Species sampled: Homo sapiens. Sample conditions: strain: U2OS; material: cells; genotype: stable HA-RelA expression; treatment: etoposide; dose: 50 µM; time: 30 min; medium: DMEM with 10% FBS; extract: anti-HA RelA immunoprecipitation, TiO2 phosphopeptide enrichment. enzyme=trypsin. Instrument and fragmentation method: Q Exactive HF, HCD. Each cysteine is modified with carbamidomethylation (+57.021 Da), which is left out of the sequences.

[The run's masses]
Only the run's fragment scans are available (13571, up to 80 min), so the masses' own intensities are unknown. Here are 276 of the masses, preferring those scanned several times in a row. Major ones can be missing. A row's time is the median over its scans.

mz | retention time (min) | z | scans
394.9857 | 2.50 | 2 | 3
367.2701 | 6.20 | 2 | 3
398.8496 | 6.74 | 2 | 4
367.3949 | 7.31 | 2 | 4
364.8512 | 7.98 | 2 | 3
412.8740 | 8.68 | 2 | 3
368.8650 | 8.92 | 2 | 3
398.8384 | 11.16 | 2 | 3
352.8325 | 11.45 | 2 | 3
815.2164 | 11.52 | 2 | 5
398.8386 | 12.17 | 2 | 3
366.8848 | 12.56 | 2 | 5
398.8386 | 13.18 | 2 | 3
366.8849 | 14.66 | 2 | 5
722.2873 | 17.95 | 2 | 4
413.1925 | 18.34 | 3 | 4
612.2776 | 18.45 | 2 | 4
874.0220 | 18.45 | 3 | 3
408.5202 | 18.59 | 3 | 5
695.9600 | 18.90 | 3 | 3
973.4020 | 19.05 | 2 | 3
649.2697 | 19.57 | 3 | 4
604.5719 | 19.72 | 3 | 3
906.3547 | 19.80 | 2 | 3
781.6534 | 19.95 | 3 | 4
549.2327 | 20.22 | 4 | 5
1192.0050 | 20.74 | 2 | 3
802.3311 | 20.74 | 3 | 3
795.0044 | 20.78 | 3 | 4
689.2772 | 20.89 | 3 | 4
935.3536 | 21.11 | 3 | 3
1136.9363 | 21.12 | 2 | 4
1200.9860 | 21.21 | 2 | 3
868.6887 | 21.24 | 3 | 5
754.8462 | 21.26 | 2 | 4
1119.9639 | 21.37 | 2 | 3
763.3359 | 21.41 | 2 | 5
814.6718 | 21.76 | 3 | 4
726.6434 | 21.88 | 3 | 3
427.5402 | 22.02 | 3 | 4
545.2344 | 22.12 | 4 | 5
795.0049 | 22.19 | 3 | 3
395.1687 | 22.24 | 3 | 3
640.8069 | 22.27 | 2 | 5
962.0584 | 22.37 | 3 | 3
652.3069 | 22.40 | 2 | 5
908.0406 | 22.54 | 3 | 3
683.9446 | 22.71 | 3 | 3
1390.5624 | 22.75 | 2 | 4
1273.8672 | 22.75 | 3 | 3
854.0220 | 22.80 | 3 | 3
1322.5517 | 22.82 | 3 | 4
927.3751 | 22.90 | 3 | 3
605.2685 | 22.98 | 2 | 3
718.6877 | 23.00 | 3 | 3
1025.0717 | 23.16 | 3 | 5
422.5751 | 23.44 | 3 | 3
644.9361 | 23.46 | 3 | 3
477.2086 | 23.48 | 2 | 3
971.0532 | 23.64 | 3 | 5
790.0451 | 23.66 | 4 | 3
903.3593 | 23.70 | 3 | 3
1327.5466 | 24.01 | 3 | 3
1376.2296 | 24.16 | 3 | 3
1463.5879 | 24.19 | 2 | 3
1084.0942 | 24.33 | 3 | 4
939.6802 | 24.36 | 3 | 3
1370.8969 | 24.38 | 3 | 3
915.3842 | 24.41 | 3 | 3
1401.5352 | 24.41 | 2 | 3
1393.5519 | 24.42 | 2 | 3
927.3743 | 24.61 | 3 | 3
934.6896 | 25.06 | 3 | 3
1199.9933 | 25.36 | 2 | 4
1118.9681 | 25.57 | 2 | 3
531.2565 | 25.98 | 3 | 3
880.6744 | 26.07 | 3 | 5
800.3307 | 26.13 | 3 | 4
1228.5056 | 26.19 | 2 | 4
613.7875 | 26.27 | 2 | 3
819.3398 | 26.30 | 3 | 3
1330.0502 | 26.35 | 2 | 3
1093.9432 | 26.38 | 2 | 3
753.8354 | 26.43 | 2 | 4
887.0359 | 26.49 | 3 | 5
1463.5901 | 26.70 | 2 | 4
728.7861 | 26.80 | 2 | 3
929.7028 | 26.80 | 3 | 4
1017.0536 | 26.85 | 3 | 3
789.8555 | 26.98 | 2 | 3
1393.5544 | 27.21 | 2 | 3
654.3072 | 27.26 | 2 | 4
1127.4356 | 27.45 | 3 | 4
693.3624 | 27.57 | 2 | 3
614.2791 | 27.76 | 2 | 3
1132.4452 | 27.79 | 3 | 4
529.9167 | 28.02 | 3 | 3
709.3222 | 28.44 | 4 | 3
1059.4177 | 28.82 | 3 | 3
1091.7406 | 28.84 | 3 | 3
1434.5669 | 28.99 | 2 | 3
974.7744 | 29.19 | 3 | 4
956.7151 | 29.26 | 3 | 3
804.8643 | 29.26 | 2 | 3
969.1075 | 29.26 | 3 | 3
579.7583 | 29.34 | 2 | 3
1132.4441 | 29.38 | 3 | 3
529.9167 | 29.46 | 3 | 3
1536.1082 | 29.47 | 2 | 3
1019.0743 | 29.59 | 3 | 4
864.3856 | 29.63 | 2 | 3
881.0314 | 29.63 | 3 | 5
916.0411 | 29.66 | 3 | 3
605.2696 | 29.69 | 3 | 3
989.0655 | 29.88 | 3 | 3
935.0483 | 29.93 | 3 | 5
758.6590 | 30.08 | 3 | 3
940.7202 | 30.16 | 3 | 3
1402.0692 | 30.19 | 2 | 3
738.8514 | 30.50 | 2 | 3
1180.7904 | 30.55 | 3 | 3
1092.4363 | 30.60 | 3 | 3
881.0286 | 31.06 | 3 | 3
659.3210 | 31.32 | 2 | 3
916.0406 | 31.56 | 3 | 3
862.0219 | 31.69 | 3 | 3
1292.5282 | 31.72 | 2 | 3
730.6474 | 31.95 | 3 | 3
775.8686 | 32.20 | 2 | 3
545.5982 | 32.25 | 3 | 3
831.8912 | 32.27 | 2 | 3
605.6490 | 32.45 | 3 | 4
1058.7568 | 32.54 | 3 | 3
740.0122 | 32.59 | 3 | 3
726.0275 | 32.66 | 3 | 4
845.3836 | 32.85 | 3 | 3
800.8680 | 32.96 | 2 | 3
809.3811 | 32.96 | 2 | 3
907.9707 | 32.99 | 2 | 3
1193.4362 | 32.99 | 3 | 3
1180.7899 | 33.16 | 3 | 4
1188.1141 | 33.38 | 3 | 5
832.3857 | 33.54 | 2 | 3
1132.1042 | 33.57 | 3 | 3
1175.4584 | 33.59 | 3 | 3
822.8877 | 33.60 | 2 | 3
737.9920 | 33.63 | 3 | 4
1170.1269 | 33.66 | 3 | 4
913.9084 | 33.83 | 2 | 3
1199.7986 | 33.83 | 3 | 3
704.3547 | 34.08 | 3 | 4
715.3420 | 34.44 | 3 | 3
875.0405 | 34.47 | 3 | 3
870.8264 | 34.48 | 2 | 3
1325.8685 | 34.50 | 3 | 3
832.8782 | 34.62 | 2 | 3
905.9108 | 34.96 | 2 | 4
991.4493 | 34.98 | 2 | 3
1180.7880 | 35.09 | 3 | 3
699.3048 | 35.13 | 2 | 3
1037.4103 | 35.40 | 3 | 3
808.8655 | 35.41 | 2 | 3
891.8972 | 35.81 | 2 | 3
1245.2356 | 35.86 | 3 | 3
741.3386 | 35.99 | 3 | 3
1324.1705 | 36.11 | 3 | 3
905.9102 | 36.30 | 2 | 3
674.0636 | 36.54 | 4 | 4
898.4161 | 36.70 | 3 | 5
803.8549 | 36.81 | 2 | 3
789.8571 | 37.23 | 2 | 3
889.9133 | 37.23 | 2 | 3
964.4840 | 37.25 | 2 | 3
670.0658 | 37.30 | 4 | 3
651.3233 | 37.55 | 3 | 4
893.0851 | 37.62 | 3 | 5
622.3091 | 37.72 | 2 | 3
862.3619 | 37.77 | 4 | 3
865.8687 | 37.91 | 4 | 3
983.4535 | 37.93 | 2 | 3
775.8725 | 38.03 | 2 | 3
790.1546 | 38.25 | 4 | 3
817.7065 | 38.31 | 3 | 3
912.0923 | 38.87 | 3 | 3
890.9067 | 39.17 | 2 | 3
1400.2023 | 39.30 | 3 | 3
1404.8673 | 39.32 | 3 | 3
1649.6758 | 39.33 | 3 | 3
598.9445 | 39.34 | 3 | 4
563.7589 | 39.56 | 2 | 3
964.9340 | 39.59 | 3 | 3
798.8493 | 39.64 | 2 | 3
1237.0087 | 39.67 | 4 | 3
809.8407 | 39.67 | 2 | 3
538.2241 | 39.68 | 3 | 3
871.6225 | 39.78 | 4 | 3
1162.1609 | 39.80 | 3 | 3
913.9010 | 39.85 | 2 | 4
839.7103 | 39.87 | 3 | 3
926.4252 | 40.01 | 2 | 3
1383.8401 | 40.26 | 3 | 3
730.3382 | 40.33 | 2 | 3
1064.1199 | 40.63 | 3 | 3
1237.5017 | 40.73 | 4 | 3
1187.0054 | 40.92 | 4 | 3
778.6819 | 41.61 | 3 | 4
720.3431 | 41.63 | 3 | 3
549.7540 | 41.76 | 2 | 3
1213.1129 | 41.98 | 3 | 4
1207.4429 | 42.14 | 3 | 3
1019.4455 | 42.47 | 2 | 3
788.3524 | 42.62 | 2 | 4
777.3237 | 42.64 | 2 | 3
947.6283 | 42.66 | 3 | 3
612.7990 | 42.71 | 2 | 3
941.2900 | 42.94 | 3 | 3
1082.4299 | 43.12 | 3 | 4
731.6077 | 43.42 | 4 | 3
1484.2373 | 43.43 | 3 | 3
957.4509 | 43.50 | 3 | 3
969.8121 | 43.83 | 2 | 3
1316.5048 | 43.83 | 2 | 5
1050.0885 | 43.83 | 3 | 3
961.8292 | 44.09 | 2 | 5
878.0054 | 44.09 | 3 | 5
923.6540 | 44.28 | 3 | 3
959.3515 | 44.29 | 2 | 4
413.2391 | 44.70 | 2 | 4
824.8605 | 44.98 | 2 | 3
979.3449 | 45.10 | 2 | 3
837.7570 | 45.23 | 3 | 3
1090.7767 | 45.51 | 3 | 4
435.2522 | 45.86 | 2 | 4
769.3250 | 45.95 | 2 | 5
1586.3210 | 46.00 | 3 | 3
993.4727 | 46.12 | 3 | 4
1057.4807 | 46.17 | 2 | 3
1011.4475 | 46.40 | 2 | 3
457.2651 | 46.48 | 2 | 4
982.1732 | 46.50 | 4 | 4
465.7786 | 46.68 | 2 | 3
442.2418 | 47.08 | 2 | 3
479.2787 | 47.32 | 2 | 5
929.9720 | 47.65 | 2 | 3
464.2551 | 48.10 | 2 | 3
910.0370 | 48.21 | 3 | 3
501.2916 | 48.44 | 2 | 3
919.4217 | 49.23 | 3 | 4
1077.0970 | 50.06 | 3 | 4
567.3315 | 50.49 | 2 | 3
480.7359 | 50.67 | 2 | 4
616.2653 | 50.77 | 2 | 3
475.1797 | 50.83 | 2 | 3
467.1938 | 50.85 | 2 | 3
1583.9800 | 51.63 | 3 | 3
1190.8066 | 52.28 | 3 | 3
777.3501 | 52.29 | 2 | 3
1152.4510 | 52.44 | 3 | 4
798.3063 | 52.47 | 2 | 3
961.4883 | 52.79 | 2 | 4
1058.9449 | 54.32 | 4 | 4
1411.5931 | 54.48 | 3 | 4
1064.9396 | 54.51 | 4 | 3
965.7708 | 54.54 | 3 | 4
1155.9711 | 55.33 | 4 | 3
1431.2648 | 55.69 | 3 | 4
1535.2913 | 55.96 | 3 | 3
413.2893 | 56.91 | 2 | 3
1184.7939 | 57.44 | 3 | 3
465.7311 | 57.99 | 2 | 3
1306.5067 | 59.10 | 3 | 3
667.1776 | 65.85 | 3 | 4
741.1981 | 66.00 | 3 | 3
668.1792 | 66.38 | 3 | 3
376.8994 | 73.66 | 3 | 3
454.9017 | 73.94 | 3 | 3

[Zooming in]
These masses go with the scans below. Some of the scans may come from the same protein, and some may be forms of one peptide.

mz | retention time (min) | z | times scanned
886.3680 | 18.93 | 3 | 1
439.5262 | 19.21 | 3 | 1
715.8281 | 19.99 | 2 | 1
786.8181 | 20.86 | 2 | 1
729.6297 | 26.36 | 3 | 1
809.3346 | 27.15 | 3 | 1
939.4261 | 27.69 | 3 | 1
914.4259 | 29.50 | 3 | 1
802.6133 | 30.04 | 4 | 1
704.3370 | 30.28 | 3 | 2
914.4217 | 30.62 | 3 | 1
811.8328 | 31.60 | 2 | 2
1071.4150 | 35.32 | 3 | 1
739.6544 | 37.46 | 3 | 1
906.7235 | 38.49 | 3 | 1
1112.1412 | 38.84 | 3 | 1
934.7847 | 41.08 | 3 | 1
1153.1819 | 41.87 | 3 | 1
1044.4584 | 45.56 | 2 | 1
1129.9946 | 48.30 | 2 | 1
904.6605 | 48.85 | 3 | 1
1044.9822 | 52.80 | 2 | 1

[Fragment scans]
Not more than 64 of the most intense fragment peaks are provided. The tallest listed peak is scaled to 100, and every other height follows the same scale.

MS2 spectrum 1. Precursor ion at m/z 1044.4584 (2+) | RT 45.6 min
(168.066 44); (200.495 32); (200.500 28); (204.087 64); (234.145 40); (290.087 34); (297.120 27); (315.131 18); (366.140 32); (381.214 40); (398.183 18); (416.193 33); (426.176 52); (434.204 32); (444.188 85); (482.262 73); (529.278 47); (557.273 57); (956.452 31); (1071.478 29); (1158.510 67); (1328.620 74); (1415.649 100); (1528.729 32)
Annotated peaks:
y2 234.145
y3 381.214
y4 482.262
y8 956.452
y9 1071.478
y10 1158.510
y12 1328.620
y13 1415.649
y14 1528.729
b4-H3PO4 315.131
Rank 1: S(+79.97)SGTFLSGLSDCTNVTFSK
Assignment confidence: uncertain, 50%
Also possible: SS(+79.97)GTFLSGLSDCTNVTFSK (outside chance, 30%); SSGT(+79.97)FLSGLSDCTNVTFSK (outside chance, 20%)
Protein: RRP12-like protein (RRP12, Q5JTH9)

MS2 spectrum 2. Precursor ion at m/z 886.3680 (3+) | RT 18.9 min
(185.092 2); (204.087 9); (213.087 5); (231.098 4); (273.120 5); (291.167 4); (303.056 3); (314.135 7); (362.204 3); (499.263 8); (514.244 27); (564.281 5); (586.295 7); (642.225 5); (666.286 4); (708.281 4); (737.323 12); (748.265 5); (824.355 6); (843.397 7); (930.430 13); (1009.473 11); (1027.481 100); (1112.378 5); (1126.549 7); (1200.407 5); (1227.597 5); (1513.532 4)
Annotated peaks:
y3 291.167
y4 362.204
y5 499.263
y6 586.295
y8 843.397
y9 930.430
y10 1027.481
y10++ 514.244
y11 1126.549
y12 1227.597
b3 273.120
b11 1200.407
y10-H2O 1009.473
b12-H2O++ 642.225
b14-H2O 1513.532
int(PS) 185.092
int(TE-H2O) 213.087
int(TE) 231.098
int(PSE) 314.135
int(PSEQSH) 666.286
Rank 1: GNTES(+79.97)KTDGDDTETVPSEQSHASGK
Assignment confidence: uncertain, 55%
Also possible: GNTESKT(+79.97)DGDDTETVPSEQSHASGK (outside chance, 25%); something else (outside chance, 20%)
Protein: Ribosome quality control complex subunit TCF25 (TCF25, Q9BQ70), if the peptide is right

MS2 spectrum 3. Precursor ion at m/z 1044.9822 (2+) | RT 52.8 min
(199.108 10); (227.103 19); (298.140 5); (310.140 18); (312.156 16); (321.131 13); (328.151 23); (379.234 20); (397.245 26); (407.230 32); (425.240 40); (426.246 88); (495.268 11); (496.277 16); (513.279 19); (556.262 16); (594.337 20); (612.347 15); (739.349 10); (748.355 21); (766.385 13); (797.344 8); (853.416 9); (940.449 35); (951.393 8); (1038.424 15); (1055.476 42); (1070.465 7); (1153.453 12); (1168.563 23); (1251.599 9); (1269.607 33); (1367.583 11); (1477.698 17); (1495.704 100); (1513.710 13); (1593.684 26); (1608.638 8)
Annotated peaks:
y4 426.246
y9 951.393
y10 1038.424
y11 1153.453
y13 1367.583
y15 1593.684
y15++ 797.344
b3 312.156
b4 425.240
b5 496.277
y5-H3PO4 495.268
y6-H3PO4 594.337
y8-H3PO4 766.385
y9-H3PO4 853.416
y10-H3PO4 940.449
y11-H3PO4 1055.476
y12-H3PO4 1168.563
y13-H3PO4 1269.607
y15-H3PO4 1495.704
y15-H3PO4++ 748.355
b4-H2O 407.230
a4 397.245
int(PE-CO) 199.108
int(PE) 227.103
int(APE) 298.140
int(PET-H2O) 310.140
int(PET) 328.151
int(PETLD) 556.262
Rank 1: (-17.03)-QISLAPETLDSSGDVS(+79.97)PGPR
Assignment confidence: probable, 85%
Also possible: (-17.03)-QISLAPETLDSS(+79.97)GDVSPGPR (outside chance, 10%)
Protein: Rho guanine nucleotide exchange factor 40 (ARHGEF40, Q8TER5)

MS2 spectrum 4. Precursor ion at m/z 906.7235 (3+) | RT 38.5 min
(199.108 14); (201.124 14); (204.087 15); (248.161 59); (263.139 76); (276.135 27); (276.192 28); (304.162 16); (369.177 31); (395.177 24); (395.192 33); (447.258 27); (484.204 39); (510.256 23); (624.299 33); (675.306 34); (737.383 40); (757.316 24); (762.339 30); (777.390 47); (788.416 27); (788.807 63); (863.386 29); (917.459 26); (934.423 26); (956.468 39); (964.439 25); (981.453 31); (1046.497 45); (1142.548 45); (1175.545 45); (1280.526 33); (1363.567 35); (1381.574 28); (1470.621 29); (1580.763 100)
Annotated peaks:
y2 248.161
y4 510.256
y5 624.299
y6 737.383
y8 981.453
y13++ 788.807
b2 201.124
b10 956.468
b11 1142.548
y11-H3PO4 1280.526
y12-H3PO4 1381.574
int(PGVD) 369.177
int(PGVDD) 484.204
Rank 1: LSGKPGVDDSWPTS(+79.97)DDEDLNFDTK
Assignment confidence: favoured, 80%
Also possible: LSGKPGVDDSWPT(+79.97)SDDEDLNFDTK (outside chance, 10%)
Protein: Ankyrin repeat domain-containing protein 26 (ANKRD26, Q9UPS8)

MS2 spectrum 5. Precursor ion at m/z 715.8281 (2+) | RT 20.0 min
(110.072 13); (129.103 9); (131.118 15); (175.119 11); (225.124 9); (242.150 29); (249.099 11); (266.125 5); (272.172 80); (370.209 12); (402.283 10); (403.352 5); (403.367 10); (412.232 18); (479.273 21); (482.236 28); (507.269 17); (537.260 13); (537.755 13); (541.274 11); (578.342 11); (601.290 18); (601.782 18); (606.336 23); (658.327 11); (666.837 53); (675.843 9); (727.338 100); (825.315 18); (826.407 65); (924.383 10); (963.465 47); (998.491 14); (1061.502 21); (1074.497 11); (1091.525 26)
Annotated peaks:
y1 175.119
y2 272.172
y7 825.315
y8 924.383
b2 242.150
b3 370.209
b4 507.269
b5 606.336
y4-H3PO4 412.232
y5-H3PO4 541.274
y7-H3PO4 727.338
y8-H3PO4 826.407
y9-H3PO4 963.465
y9-H3PO4++ 482.236
y10-H3PO4 1091.525
b2-NH3 225.124
b10-H3PO4 1061.502
a4 479.273
a5 578.342
parent-H3PO4++ 666.837
int(QH) 266.125
H immonium 110.072
Rank 1: IQQHVGEEAS(+79.97)PR
Assignment confidence: secure, 99%
Protein: Rho guanine nucleotide exchange factor 40 (ARHGEF40, Q8TER5)

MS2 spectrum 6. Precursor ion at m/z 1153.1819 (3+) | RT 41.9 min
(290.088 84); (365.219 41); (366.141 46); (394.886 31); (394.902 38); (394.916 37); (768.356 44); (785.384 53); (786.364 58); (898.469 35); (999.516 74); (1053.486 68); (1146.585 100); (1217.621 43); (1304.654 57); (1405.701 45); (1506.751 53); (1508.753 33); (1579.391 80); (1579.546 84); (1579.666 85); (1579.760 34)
Annotated peaks:
y3 365.219
y6 785.384
y7 898.469
y8 999.516
y9 1146.585
y10 1217.621
y11 1304.654
y12 1405.701
y13 1506.751
b8 786.364
b8-H2O 768.356
b11-H3PO4 1053.486
Rank 1: KTPEGDASPST(+79.97)PEENETTTTSAFTIQEYFAK
Assignment confidence: uncertain, 50%
Also possible: KTPEGDASPS(+79.97)TPEENETTTTSAFTIQEYFAK (outside chance, 20%); KTPEGDAS(+79.97)PSTPEENETTTTSAFTIQEYFAK (outside chance, 10%); something else (outside chance, 20%)
Protein: PIN2/TERF1-interacting telomerase inhibitor 1 (PINX1, Q96BK5), if the peptide is right

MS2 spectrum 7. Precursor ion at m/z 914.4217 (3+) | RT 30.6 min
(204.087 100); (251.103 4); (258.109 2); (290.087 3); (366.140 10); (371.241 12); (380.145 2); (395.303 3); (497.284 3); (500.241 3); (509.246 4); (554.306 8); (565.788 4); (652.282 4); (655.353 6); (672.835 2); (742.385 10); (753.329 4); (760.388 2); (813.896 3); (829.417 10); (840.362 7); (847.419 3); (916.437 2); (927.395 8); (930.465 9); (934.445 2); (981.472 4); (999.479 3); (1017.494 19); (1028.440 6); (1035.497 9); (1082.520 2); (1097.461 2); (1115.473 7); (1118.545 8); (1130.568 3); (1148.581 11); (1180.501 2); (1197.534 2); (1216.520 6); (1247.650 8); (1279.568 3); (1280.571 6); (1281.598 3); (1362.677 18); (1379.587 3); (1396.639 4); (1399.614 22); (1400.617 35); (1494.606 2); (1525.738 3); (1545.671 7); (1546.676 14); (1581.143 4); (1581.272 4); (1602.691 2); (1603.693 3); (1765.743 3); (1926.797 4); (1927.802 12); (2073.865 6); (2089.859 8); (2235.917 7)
Annotated peaks:
y3 371.241
y6 652.282
y7 753.329
y8 840.362
y9 927.395
y10 1028.440
y11 1115.473
y12 1216.520
y13 1379.587
y14 1494.606
b8 760.388
b9 847.419
b10 934.445
b11 1035.497
b12 1148.581
b13 1247.650
b14 1362.677
b15 1525.738
b16++ 813.896
y5-H3PO4 497.284
y6-H3PO4 554.306
y10-H3PO4 930.465
y11-H2O 1097.461
y12-H3PO4 1118.545
y13-H3PO4 1281.598
y14-H3PO4 1396.639
b10-H2O 916.437
b11-H2O 1017.494
b11-H2O++ 509.246
b12-H2O 1130.568
b12-H2O++ 565.788
b14-H2O++ 672.835
int(DYT) 380.145
Rank 1: KVTGTEGSSSTLVDYTSTSSTGGS(+79.97)PVR
Assignment confidence: secure, 99%
Protein: E3 ubiquitin-protein ligase RBBP6 (RBBP6, Q7Z6E9)

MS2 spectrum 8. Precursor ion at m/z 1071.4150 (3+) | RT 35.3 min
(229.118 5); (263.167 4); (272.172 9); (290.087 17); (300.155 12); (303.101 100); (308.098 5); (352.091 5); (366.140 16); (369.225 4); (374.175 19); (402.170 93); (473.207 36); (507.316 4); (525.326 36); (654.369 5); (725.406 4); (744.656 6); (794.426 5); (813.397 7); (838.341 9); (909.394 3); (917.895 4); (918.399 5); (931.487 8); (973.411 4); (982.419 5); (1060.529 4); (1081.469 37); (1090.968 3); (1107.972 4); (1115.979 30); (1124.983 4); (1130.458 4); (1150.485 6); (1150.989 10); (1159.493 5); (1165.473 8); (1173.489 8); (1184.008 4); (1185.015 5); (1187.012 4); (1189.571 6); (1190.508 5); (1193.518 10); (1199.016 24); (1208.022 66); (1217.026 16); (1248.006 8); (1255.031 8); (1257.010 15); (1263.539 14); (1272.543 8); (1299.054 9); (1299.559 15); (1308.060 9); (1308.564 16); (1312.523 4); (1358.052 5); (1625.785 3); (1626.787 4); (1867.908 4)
Annotated peaks:
y2 272.172
y4 525.326
y4++ 263.167
y5 654.369
y6 725.406
y18++ 1130.458
b2 303.101
b3 402.170
b4 473.207
y4-H2O 507.316
y7-H3PO4 794.426
y8-H3PO4 931.487
y9-H3PO4 1060.529
y10-H3PO4 1189.571
y15-H3PO4++ 917.895
y16-H3PO4++ 982.419
y18-H3PO4++ 1081.469
y19-H3PO4++ 1124.983
y21-H3PO4++ 1257.010
a3 374.175
int(EV) 229.118
int(EVA) 300.155
int(PS(+79.97)S) 352.091
y15-H3PO4++ M+1 918.399
Rank 1: (+42.01)-MEVAEPS(+79.97)SPTEEEEEEEEHS(+79.97)AEPRPR
Assignment confidence: favoured, 80%
Also possible: (+42.01)-MEVAEPSS(+79.97)PTEEEEEEEEHS(+79.97)AEPRPR (outside chance, 20%)
Protein: BRISC and BRCA1-A complex member 1 (BABAM1, Q9NWV8)

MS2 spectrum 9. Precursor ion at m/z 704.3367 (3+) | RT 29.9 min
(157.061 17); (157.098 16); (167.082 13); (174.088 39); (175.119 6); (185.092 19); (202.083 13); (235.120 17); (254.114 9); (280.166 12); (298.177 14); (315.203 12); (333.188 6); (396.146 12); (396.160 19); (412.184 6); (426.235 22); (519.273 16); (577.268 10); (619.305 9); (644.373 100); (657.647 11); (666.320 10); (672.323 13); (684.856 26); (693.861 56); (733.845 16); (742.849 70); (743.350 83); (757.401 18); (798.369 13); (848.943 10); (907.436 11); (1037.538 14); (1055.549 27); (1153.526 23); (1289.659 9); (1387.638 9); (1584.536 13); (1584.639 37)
Annotated peaks:
y1 175.119
y3 333.188
y6 644.373
y11 1153.526
y11++ 577.268
y13 1387.638
y14++ 742.849
y19+++ 666.320
b2 202.083
y11-H3PO4 1055.549
y13-H3PO4 1289.659
y14-H3PO4++ 693.861
y15-NH3++ 798.369
a2 174.088
int(SP-CO) 157.098
int(SP-H2O) 167.082
int(SP) 185.092
int(PH) 235.120
int(PSL-H2O) 280.166
int(PSL) 298.177
int(PSLQ) 426.235
y14++ M+1 743.350
Rank 1: NSPSLQPPHPGSST(+79.97)PTLASR
Assignment confidence: uncertain, 50%
Also possible: NSPSLQPPHPGSS(+79.97)TPTLASR (outside chance, 25%); NSPSLQPPHPGS(+79.97)STPTLASR (outside chance, 15%)
Protein: Rho guanine nucleotide exchange factor 40 (ARHGEF40, Q8TER5)

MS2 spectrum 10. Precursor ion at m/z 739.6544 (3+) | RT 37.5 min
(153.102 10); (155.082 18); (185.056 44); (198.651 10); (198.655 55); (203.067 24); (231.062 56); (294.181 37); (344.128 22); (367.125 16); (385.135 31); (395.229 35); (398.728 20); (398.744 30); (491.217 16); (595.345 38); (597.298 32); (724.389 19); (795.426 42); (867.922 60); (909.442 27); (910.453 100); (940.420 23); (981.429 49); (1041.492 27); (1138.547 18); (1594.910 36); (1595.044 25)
Annotated peaks:
y2 294.181
y3 395.229
y5 595.345
y6 724.389
y7 795.426
y8 910.453
y9 1041.492
y10 1138.547
y15++ 867.922
b2 231.062
y16-H3PO4++ 909.442
b4-H3PO4 385.135
b9-H3PO4 981.429
b9-H3PO4++ 491.217
a2 203.067
int(PMD) 344.128
int(PVRDE) 597.298
Rank 1: DDAT(+79.97)PVRDEPMDAESITFK
Assignment confidence: secure, 99%
Protein: E3 ubiquitin-protein ligase RBBP6 (RBBP6, Q7Z6E9)

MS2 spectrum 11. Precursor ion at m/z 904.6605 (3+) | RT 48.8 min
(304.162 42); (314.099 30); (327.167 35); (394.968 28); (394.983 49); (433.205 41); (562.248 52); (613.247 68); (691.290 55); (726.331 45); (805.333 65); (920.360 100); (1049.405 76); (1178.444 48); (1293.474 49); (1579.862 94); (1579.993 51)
Annotated peaks:
y2 304.162
y3 433.205
y4 562.248
y5 691.290
y6 805.333
y7 920.360
y8 1049.405
y9 1178.444
y10 1293.474
b6-H3PO4 613.247
b7-H3PO4 726.331
Rank 1: GDS(+79.97)IEEILADS(+79.97)EDEEDNEEEER
Assignment confidence: secure, 99%
Protein: RRP12-like protein (RRP12, Q5JTH9)

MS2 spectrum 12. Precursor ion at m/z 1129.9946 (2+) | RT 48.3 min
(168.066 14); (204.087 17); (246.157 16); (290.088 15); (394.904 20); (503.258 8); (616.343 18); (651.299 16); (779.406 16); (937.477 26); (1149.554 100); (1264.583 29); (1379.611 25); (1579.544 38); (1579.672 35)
Annotated peaks:
y2 246.157
y4 503.258
y5 616.343
y6 779.406
y8 937.477
y10 1149.554
y11 1264.583
y12 1379.611
Rank 1: ELDLS(+79.97)ELDDPDSAYLQEAR
Assignment confidence: probable, 90%
Protein: Death domain-associated protein 6 (DAXX, Q9UER7)

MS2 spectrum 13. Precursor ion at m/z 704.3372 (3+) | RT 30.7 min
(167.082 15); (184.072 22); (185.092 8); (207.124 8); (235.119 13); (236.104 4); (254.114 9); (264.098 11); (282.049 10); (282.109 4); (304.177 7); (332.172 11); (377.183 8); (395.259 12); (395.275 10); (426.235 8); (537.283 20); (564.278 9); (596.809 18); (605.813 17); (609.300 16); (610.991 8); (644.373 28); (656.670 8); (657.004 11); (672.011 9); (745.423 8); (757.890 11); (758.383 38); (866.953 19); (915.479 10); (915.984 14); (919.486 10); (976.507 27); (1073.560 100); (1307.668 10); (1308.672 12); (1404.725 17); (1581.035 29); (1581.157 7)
Annotated peaks:
y6 644.373
y7 745.423
y9 919.486
y10 976.507
y11 1073.560
y11++ 537.283
y12++ 605.813
y13 1307.668
y14 1404.725
y17++ 866.953
y18++ 915.479
b2 282.049
y12-H2O++ 596.809
y15-H2O++ 757.890
y15-NH3++ 758.383
b2-H3PO4 184.072
b6-H3PO4 609.300
int(PS-H2O) 167.082
int(PS) 185.092
int(PH-CO) 207.124
int(PH) 235.119
int(PPH) 332.172
int(PSLQ) 426.235
y18++ M+1 915.984
y13 M+1 1308.672
Rank 1: NS(+79.97)PSLQPPHPGSSTPTLASR
Assignment confidence: secure, 99%
Protein: Rho guanine nucleotide exchange factor 40 (ARHGEF40, Q8TER5)

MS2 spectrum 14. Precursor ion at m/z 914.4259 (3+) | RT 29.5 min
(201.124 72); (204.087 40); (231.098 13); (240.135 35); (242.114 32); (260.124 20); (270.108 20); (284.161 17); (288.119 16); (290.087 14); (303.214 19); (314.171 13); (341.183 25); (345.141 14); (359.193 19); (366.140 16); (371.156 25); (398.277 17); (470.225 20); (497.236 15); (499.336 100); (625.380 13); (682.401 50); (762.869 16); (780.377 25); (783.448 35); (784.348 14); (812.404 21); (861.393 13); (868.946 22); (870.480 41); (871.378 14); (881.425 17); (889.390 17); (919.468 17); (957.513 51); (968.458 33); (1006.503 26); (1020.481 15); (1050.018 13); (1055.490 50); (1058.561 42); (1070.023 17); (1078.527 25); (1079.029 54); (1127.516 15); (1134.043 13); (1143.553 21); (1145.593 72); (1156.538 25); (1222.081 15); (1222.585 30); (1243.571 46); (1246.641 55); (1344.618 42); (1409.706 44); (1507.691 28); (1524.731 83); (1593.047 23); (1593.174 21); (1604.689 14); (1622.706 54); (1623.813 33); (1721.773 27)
Annotated peaks:
y2 303.214
y4 499.336
y7 780.377
y8 881.425
y9 968.458
y10 1055.490
y11 1156.538
y12 1243.571
y13 1344.618
y14 1507.691
y15 1622.706
y16 1721.773
y16++ 861.393
y22++ 1127.516
b2 201.124
b4 359.193
b11 1020.481
y6-H3PO4 625.380
y7-H3PO4 682.401
y8-H3PO4 783.448
y9-H3PO4 870.480
y10-H3PO4 957.513
y11-H3PO4 1058.561
y12-H3PO4 1145.593
y13-H3PO4 1246.641
y14-H3PO4 1409.706
y15-H3PO4 1524.731
y15-H2O 1604.689
y15-H3PO4++ 762.869
y16-H3PO4 1623.813
y16-H3PO4++ 812.404
y17-H3PO4++ 868.946
y18-H3PO4++ 919.468
y20-H3PO4++ 1006.503
y21-H3PO4++ 1050.018
y22-H3PO4++ 1078.527
y25-H3PO4++ 1222.081
b3-H2O 240.135
b4-H2O 341.183
b5-H2O 470.225
b10-H2O 889.390
int(TE) 231.098
int(TGT-H2O) 242.114
int(TGT) 260.124
int(GTE-H2O) 270.108
int(GTE) 288.119
int(GTEG) 345.141
y22-H3PO4++ M+1 1079.029
y25-H3PO4++ M+1 1222.585
Rank 1: VTGTEGSSSTLVDYTSTSSTGGS(+79.97)PVRK
Assignment confidence: secure, 99%
Protein: E3 ubiquitin-protein ligase RBBP6 (RBBP6, Q7Z6E9)

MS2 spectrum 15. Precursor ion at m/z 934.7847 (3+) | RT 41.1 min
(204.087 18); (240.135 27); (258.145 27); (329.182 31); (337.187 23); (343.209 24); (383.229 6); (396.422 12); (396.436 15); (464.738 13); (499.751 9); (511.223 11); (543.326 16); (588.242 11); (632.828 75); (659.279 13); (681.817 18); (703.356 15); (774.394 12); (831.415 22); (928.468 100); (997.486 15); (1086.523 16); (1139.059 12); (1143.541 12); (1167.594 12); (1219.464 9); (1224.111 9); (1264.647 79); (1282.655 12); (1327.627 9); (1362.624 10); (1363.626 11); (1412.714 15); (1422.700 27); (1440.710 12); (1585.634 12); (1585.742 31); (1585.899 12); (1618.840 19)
Annotated peaks:
y3 343.209
y5 543.326
y6 703.356
y7 774.394
y8 831.415
y9 928.468
y9++ 464.738
y13 1362.624
y13++ 681.817
b3 258.145
b4 329.182
b11 1086.523
b12 1143.541
b14 1327.627
b15 1440.710
y12-H3PO4 1167.594
y13-H3PO4 1264.647
y13-H3PO4++ 632.828
y17-H3PO4 1618.840
y23-H3PO4++ 1139.059
y25-H3PO4++ 1224.111
b3-H2O 240.135
b15-H2O 1422.700
a15 1412.714
y13 M+1 1363.626
Rank 1: ASVAVSSFEHAGPSLPGLS(+79.97)PGACSLPAR
Assignment confidence: secure, 99%
Protein: Rho guanine nucleotide exchange factor 40 (ARHGEF40, Q8TER5)

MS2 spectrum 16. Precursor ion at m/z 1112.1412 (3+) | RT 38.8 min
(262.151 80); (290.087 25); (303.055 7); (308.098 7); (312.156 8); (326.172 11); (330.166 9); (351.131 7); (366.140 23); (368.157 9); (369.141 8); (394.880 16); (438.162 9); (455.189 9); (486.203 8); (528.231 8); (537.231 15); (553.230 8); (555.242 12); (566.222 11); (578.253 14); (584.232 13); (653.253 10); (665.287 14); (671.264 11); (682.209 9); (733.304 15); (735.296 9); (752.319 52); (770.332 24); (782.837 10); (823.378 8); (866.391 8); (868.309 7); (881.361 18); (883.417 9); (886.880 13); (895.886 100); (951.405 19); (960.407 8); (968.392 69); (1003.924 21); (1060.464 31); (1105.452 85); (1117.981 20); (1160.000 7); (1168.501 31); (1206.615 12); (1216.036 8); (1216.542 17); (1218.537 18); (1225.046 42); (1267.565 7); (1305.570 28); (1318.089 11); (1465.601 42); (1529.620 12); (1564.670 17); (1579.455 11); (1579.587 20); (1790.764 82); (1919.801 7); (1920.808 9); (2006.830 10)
Annotated peaks:
y2 262.151
y6 578.253
y7 665.287
y8 752.319
y9 881.361
y10 968.392
y11 1105.452
y11++ 553.230
y12 1218.537
y13 1305.570
y14 1465.601
y14++ 733.304
y15 1564.670
y15++ 782.837
y17 1790.764
y17++ 895.886
y18 1919.801
y18++ 960.407
y19 2006.830
y19++ 1003.924
y20++ 1060.464
y21++ 1117.981
y22++ 1168.501
y23++ 1225.046
y25++ 1318.089
y8-NH3 735.296
y17-H2O++ 886.880
y18-H2O++ 951.405
y22-NH3++ 1160.000
y23-H2O++ 1216.036
y23-NH3++ 1216.542
b6-H2O 682.209
b8-H2O 868.309
int(LTD-H2O) 312.156
int(PEV) 326.172
int(LTD) 330.166
int(PEVC) 486.203
y18 M+1 1920.808
Rank 1: NTTS(+79.97)SESVLTDLSEPEVCSIHSESSGGSDSR
Assignment confidence: uncertain, 45%
Also possible: NT(+79.97)TSSESVLTDLSEPEVCSIHSESSGGSDSR (outside chance, 25%); NTT(+79.97)SSESVLTDLSEPEVCSIHSESSGGSDSR (outside chance, 15%); NTTSS(+79.97)ESVLTDLSEPEVCSIHSESSGGSDSR (outside chance, 10%)
Protein: StAR-related lipid transfer protein 13 (STARD13, Q9Y3M8)

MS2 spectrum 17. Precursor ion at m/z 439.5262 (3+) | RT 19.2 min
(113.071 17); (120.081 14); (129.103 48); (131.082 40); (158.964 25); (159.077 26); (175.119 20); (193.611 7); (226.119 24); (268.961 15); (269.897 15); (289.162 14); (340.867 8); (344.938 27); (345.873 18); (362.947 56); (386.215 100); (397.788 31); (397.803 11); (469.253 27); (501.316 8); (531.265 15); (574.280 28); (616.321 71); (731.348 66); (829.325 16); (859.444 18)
Annotated peaks:
y1 175.119
y2 289.162
y3 386.215
y3++ 193.611
y6 829.325
b2 159.077
y4-H3PO4 469.253
y5-H3PO4 616.321
y6-H3PO4 731.348
y7-H3PO4 859.444
y10-H3PO4++ 574.280
a2 131.082
F immonium 120.081
Rank 1: ASSNKDFT(+79.97)PNR
Assignment confidence: secure, 99%
Protein: E3 ubiquitin-protein ligase RBBP6 (RBBP6, Q7Z6E9)

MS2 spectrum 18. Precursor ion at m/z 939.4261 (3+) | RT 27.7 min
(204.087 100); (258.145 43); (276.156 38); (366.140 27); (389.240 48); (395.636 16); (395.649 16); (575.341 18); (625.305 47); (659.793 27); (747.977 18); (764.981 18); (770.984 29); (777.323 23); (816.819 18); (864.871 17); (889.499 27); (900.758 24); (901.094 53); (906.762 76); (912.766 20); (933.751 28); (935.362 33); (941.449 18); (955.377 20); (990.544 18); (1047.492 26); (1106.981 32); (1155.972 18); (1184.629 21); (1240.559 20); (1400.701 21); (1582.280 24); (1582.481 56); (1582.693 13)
Annotated peaks:
y2 276.156
y3 389.240
y5 575.341
y8 889.499
y9 990.544
y11 1184.629
y13 1400.701
y17++ 941.449
y19++ 1047.492
b8 935.362
b14++ 816.819
y2-H2O 258.145
b6-H3PO4 625.305
b12-H3PO4++ 659.793
b16-H3PO4++ 864.871
b17-H2O++ 955.377
b21-H2O++ 1155.972
parent-H3PO4+++ 906.762
parent-NH3+++ 933.751
Rank 1: NVGERS(+79.97)PDQSEHTDGHTSVQSVIEK
Assignment confidence: probable, 90%
Protein: TNFAIP3-interacting protein 2 (TNIP2, Q8NFZ5)

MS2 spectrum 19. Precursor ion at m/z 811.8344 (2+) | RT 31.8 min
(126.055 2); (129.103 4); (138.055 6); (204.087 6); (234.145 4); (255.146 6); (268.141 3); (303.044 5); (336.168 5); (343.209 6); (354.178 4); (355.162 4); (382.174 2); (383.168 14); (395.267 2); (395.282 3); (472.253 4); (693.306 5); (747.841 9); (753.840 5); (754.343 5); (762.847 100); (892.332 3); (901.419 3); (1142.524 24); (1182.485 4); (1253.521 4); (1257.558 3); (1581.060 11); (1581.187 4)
Annotated peaks:
y3 343.209
y4 472.253
y8 901.419
y11 1142.524
y12 1257.558
y2-NH3 255.146
b2-H3PO4 268.141
b3-H3PO4 383.168
b11-H3PO4 1182.485
b12-H3PO4 1253.521
parent-H3PO4++ 762.847
Rank 1: (+42.01)-S(+79.97)RDPGSGGWEEAPR
Assignment confidence: probable, 90%
Protein: TNFAIP3-interacting protein 2 (TNIP2, Q8NFZ5)

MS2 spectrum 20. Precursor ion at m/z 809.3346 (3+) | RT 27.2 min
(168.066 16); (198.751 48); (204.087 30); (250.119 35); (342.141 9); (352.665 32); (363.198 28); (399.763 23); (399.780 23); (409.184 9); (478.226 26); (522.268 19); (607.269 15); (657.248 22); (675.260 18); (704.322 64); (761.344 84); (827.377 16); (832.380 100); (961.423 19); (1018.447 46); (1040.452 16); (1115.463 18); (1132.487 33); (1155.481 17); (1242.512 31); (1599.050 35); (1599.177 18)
Annotated peaks:
y3 363.198
y4 478.226
y5 607.269
y6 704.322
y6++ 352.665
y7 761.344
y8 832.380
y9 961.423
y10 1018.447
y11 1132.487
b8 675.260
y11-NH3 1115.463
y17-H3PO4++ 827.377
b5-H2O 342.141
b8-H2O 657.248
Rank 1: SGGGTGEEPGS(+79.97)QGLNGEAGPEDSTR
Assignment confidence: probable, 90%
Protein: Protein phosphatase 1G (PPM1G, O15355)

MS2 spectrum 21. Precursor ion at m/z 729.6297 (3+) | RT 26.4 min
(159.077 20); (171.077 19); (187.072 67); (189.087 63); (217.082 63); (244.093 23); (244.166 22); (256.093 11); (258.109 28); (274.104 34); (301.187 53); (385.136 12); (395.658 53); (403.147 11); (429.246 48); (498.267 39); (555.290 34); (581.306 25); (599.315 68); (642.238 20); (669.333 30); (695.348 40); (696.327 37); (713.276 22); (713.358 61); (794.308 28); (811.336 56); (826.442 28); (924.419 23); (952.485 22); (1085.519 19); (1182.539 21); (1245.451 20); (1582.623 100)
Annotated peaks:
y2 244.166
y3 301.187
y5 429.246
y8 811.336
y9 924.419
b2 217.082
b3 274.104
b4 403.147
y6-H3PO4 498.267
y7-H3PO4 599.315
y8-H3PO4 713.358
y8-NH3 794.308
y9-H3PO4 826.442
y12-H3PO4 1085.519
b3-H2O 256.093
b4-H2O 385.136
b7-H2O 642.238
b8-H2O 713.276
b14-H2O 1245.451
a2 189.087
int(AS) 159.077
int(EG) 187.072
int(GEG) 244.093
int(GEA) 258.109
Rank 1: SEGEGEAASADDGSLNTS(+79.97)GAGPK
Assignment confidence: secure, 98%
Protein: BRISC and BRCA1-A complex member 1 (BABAM1, Q9NWV8)

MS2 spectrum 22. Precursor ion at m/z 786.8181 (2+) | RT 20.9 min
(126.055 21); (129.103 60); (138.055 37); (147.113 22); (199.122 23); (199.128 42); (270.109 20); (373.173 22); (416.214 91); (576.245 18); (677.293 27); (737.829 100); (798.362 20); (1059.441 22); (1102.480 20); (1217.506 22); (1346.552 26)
Annotated peaks:
y1 147.113
y4 416.214
y5 576.245
y6 677.293
b3 373.173
y1-H2O 129.103
y10-H3PO4 1102.480
y11-H3PO4 1217.506
y12-H3PO4 1346.552
b7-H3PO4 798.362
b9-H3PO4 1059.441
parent-H3PO4++ 737.829
int(PGD) 270.109
Rank 1: KEDLS(+79.97)QDTCPGDK
Assignment confidence: secure, 99%
Protein: Zinc finger protein 264 (ZNF264, O43296)

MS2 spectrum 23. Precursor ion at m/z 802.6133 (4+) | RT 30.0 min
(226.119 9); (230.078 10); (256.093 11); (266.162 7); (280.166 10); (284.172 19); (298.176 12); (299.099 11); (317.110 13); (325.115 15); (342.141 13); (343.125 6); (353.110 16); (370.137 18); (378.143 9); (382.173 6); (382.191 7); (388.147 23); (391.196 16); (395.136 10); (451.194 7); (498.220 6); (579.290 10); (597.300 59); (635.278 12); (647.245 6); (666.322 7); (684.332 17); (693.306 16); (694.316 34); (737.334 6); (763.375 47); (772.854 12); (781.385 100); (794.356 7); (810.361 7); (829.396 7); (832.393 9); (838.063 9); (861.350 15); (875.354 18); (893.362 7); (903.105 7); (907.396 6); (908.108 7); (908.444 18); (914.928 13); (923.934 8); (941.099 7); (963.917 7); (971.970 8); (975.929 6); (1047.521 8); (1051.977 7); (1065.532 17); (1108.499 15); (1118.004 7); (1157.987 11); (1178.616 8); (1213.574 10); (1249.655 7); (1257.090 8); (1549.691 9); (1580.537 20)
Annotated peaks:
y2 284.172
y5 597.300
y6 684.332
y7 781.385
y7++ 391.196
y10 1065.532
y11 1178.616
y12 1249.655
b3 230.078
b4 317.110
b5 388.147
y2-H2O 266.162
y5-H2O 579.290
y6-H2O 666.322
y7-H2O 763.375
y7-H2O++ 382.191
y10-H2O 1047.521
b4-H2O 299.099
b5-H2O 370.137
b23-H3PO4++ 1108.499
b25-H3PO4++ 1213.574
b26-H3PO4++ 1257.090
int(LPS-H2O) 280.166
int(LPS) 298.176
int(PLS(+79.97)) 378.143
int(PSEH) 451.194
int(PSPSE) 498.220
int(PSPSEH) 635.278
int(PLS(+79.97)PGD) 647.245
Rank 1: GGDSAPLS(+79.97)PGDKEDASHQEALGNLPSPSEHK
Assignment confidence: favoured, 75%
Also possible: GGDSAPLSPGDKEDAS(+79.97)HQEALGNLPSPSEHK (outside chance, 15%)
Protein: Rho guanine nucleotide exchange factor 40 (ARHGEF40, Q8TER5)

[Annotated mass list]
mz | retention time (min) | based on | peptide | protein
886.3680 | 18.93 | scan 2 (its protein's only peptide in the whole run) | GNTES(+79.97)KTDGDDTETVPSEQSHASGK (uncertain) | TCF25, if the peptide is right (rests on one peptide)
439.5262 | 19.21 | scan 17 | ASSNKDFT(+79.97)PNR | RBBP6
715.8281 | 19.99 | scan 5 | IQQHVGEEAS(+79.97)PR | ARHGEF40
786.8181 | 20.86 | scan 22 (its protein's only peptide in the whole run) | KEDLS(+79.97)QDTCPGDK | ZNF264 (rests on one peptide)
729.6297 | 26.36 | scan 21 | SEGEGEAASADDGSLNTS(+79.97)GAGPK | BABAM1
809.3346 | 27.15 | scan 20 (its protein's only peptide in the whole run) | SGGGTGEEPGS(+79.97)QGLNGEAGPEDSTR | PPM1G (rests on one peptide)
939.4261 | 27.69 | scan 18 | NVGERS(+79.97)PDQSEHTDGHTSVQSVIEK | TNIP2
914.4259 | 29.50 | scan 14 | VTGTEGSSSTLVDYTSTSSTGGS(+79.97)PVRK | RBBP6
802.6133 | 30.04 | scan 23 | GGDSAPLS(+79.97)PGDKEDASHQEALGNLPSPSEHK (site uncertain) | ARHGEF40
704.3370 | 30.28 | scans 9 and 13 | NS(+79.97)PSLQPPHPGSSTPTLASR | ARHGEF40
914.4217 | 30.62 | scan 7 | KVTGTEGSSSTLVDYTSTSSTGGS(+79.97)PVR | RBBP6
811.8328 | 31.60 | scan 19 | (+42.01)-S(+79.97)RDPGSGGWEEAPR | TNIP2
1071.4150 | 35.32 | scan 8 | (+42.01)-MEVAEPS(+79.97)SPTEEEEEEEEHS(+79.97)AEPRPR (site uncertain) | BABAM1
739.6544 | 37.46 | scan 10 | DDAT(+79.97)PVRDEPMDAESITFK | RBBP6
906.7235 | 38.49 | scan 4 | LSGKPGVDDSWPTS(+79.97)DDEDLNFDTK (site uncertain) | ANKRD26
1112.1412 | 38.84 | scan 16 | NTTS(+79.97)SESVLTDLSEPEVCSIHSESSGGSDSR (site uncertain) | STARD13
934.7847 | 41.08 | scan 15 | ASVAVSSFEHAGPSLPGLS(+79.97)PGACSLPAR | ARHGEF40
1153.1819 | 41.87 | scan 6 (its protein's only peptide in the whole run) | KTPEGDASPST(+79.97)PEENETTTTSAFTIQEYFAK (only a guess) | PINX1, if the peptide is right (rests on one peptide)
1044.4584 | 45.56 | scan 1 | S(+79.97)SGTFLSGLSDCTNVTFSK (site uncertain) | RRP12
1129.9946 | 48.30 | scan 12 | ELDLS(+79.97)ELDDPDSAYLQEAR | DAXX
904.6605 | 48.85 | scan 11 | GDS(+79.97)IEEILADS(+79.97)EDEEDNEEEER | RRP12
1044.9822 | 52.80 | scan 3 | (-17.03)-QISLAPETLDSSGDVS(+79.97)PGPR (site uncertain) | ARHGEF40

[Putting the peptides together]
- Scans 1 and 11: 2 peptides of RRP12-like protein (RRP12, Q5JTH9). These scans cover residues 91-109 and 1070-1091 of its 1297 residues.
- Scans 3, 5, 9, 13, 15 and 23: 5 peptides of Rho guanine nucleotide exchange factor 40 (ARHGEF40, Q8TER5). These scans cover residues 394-424, 952-963, 1420-1447 and 1459-1498 of its 1519 residues.
- Scans 7, 10, 14 and 17: 4 peptides of E3 ubiquitin-protein ligase RBBP6 (RBBP6, Q7Z6E9). These scans cover residues 981-999, 1254-1281 and 1461-1471 of its 1792 residues.
- Scans 8 and 21: 2 peptides of BRISC and BRCA1-A complex member 1 (BABAM1, Q9NWV8). These scans cover residues 1-26 and 49-71 of its 329 residues.
- Scans 18 and 19: 2 peptides of TNFAIP3-interacting protein 2 (TNIP2, Q8NFZ5). These scans cover residues 2-15 and 181-205 of its 429 residues.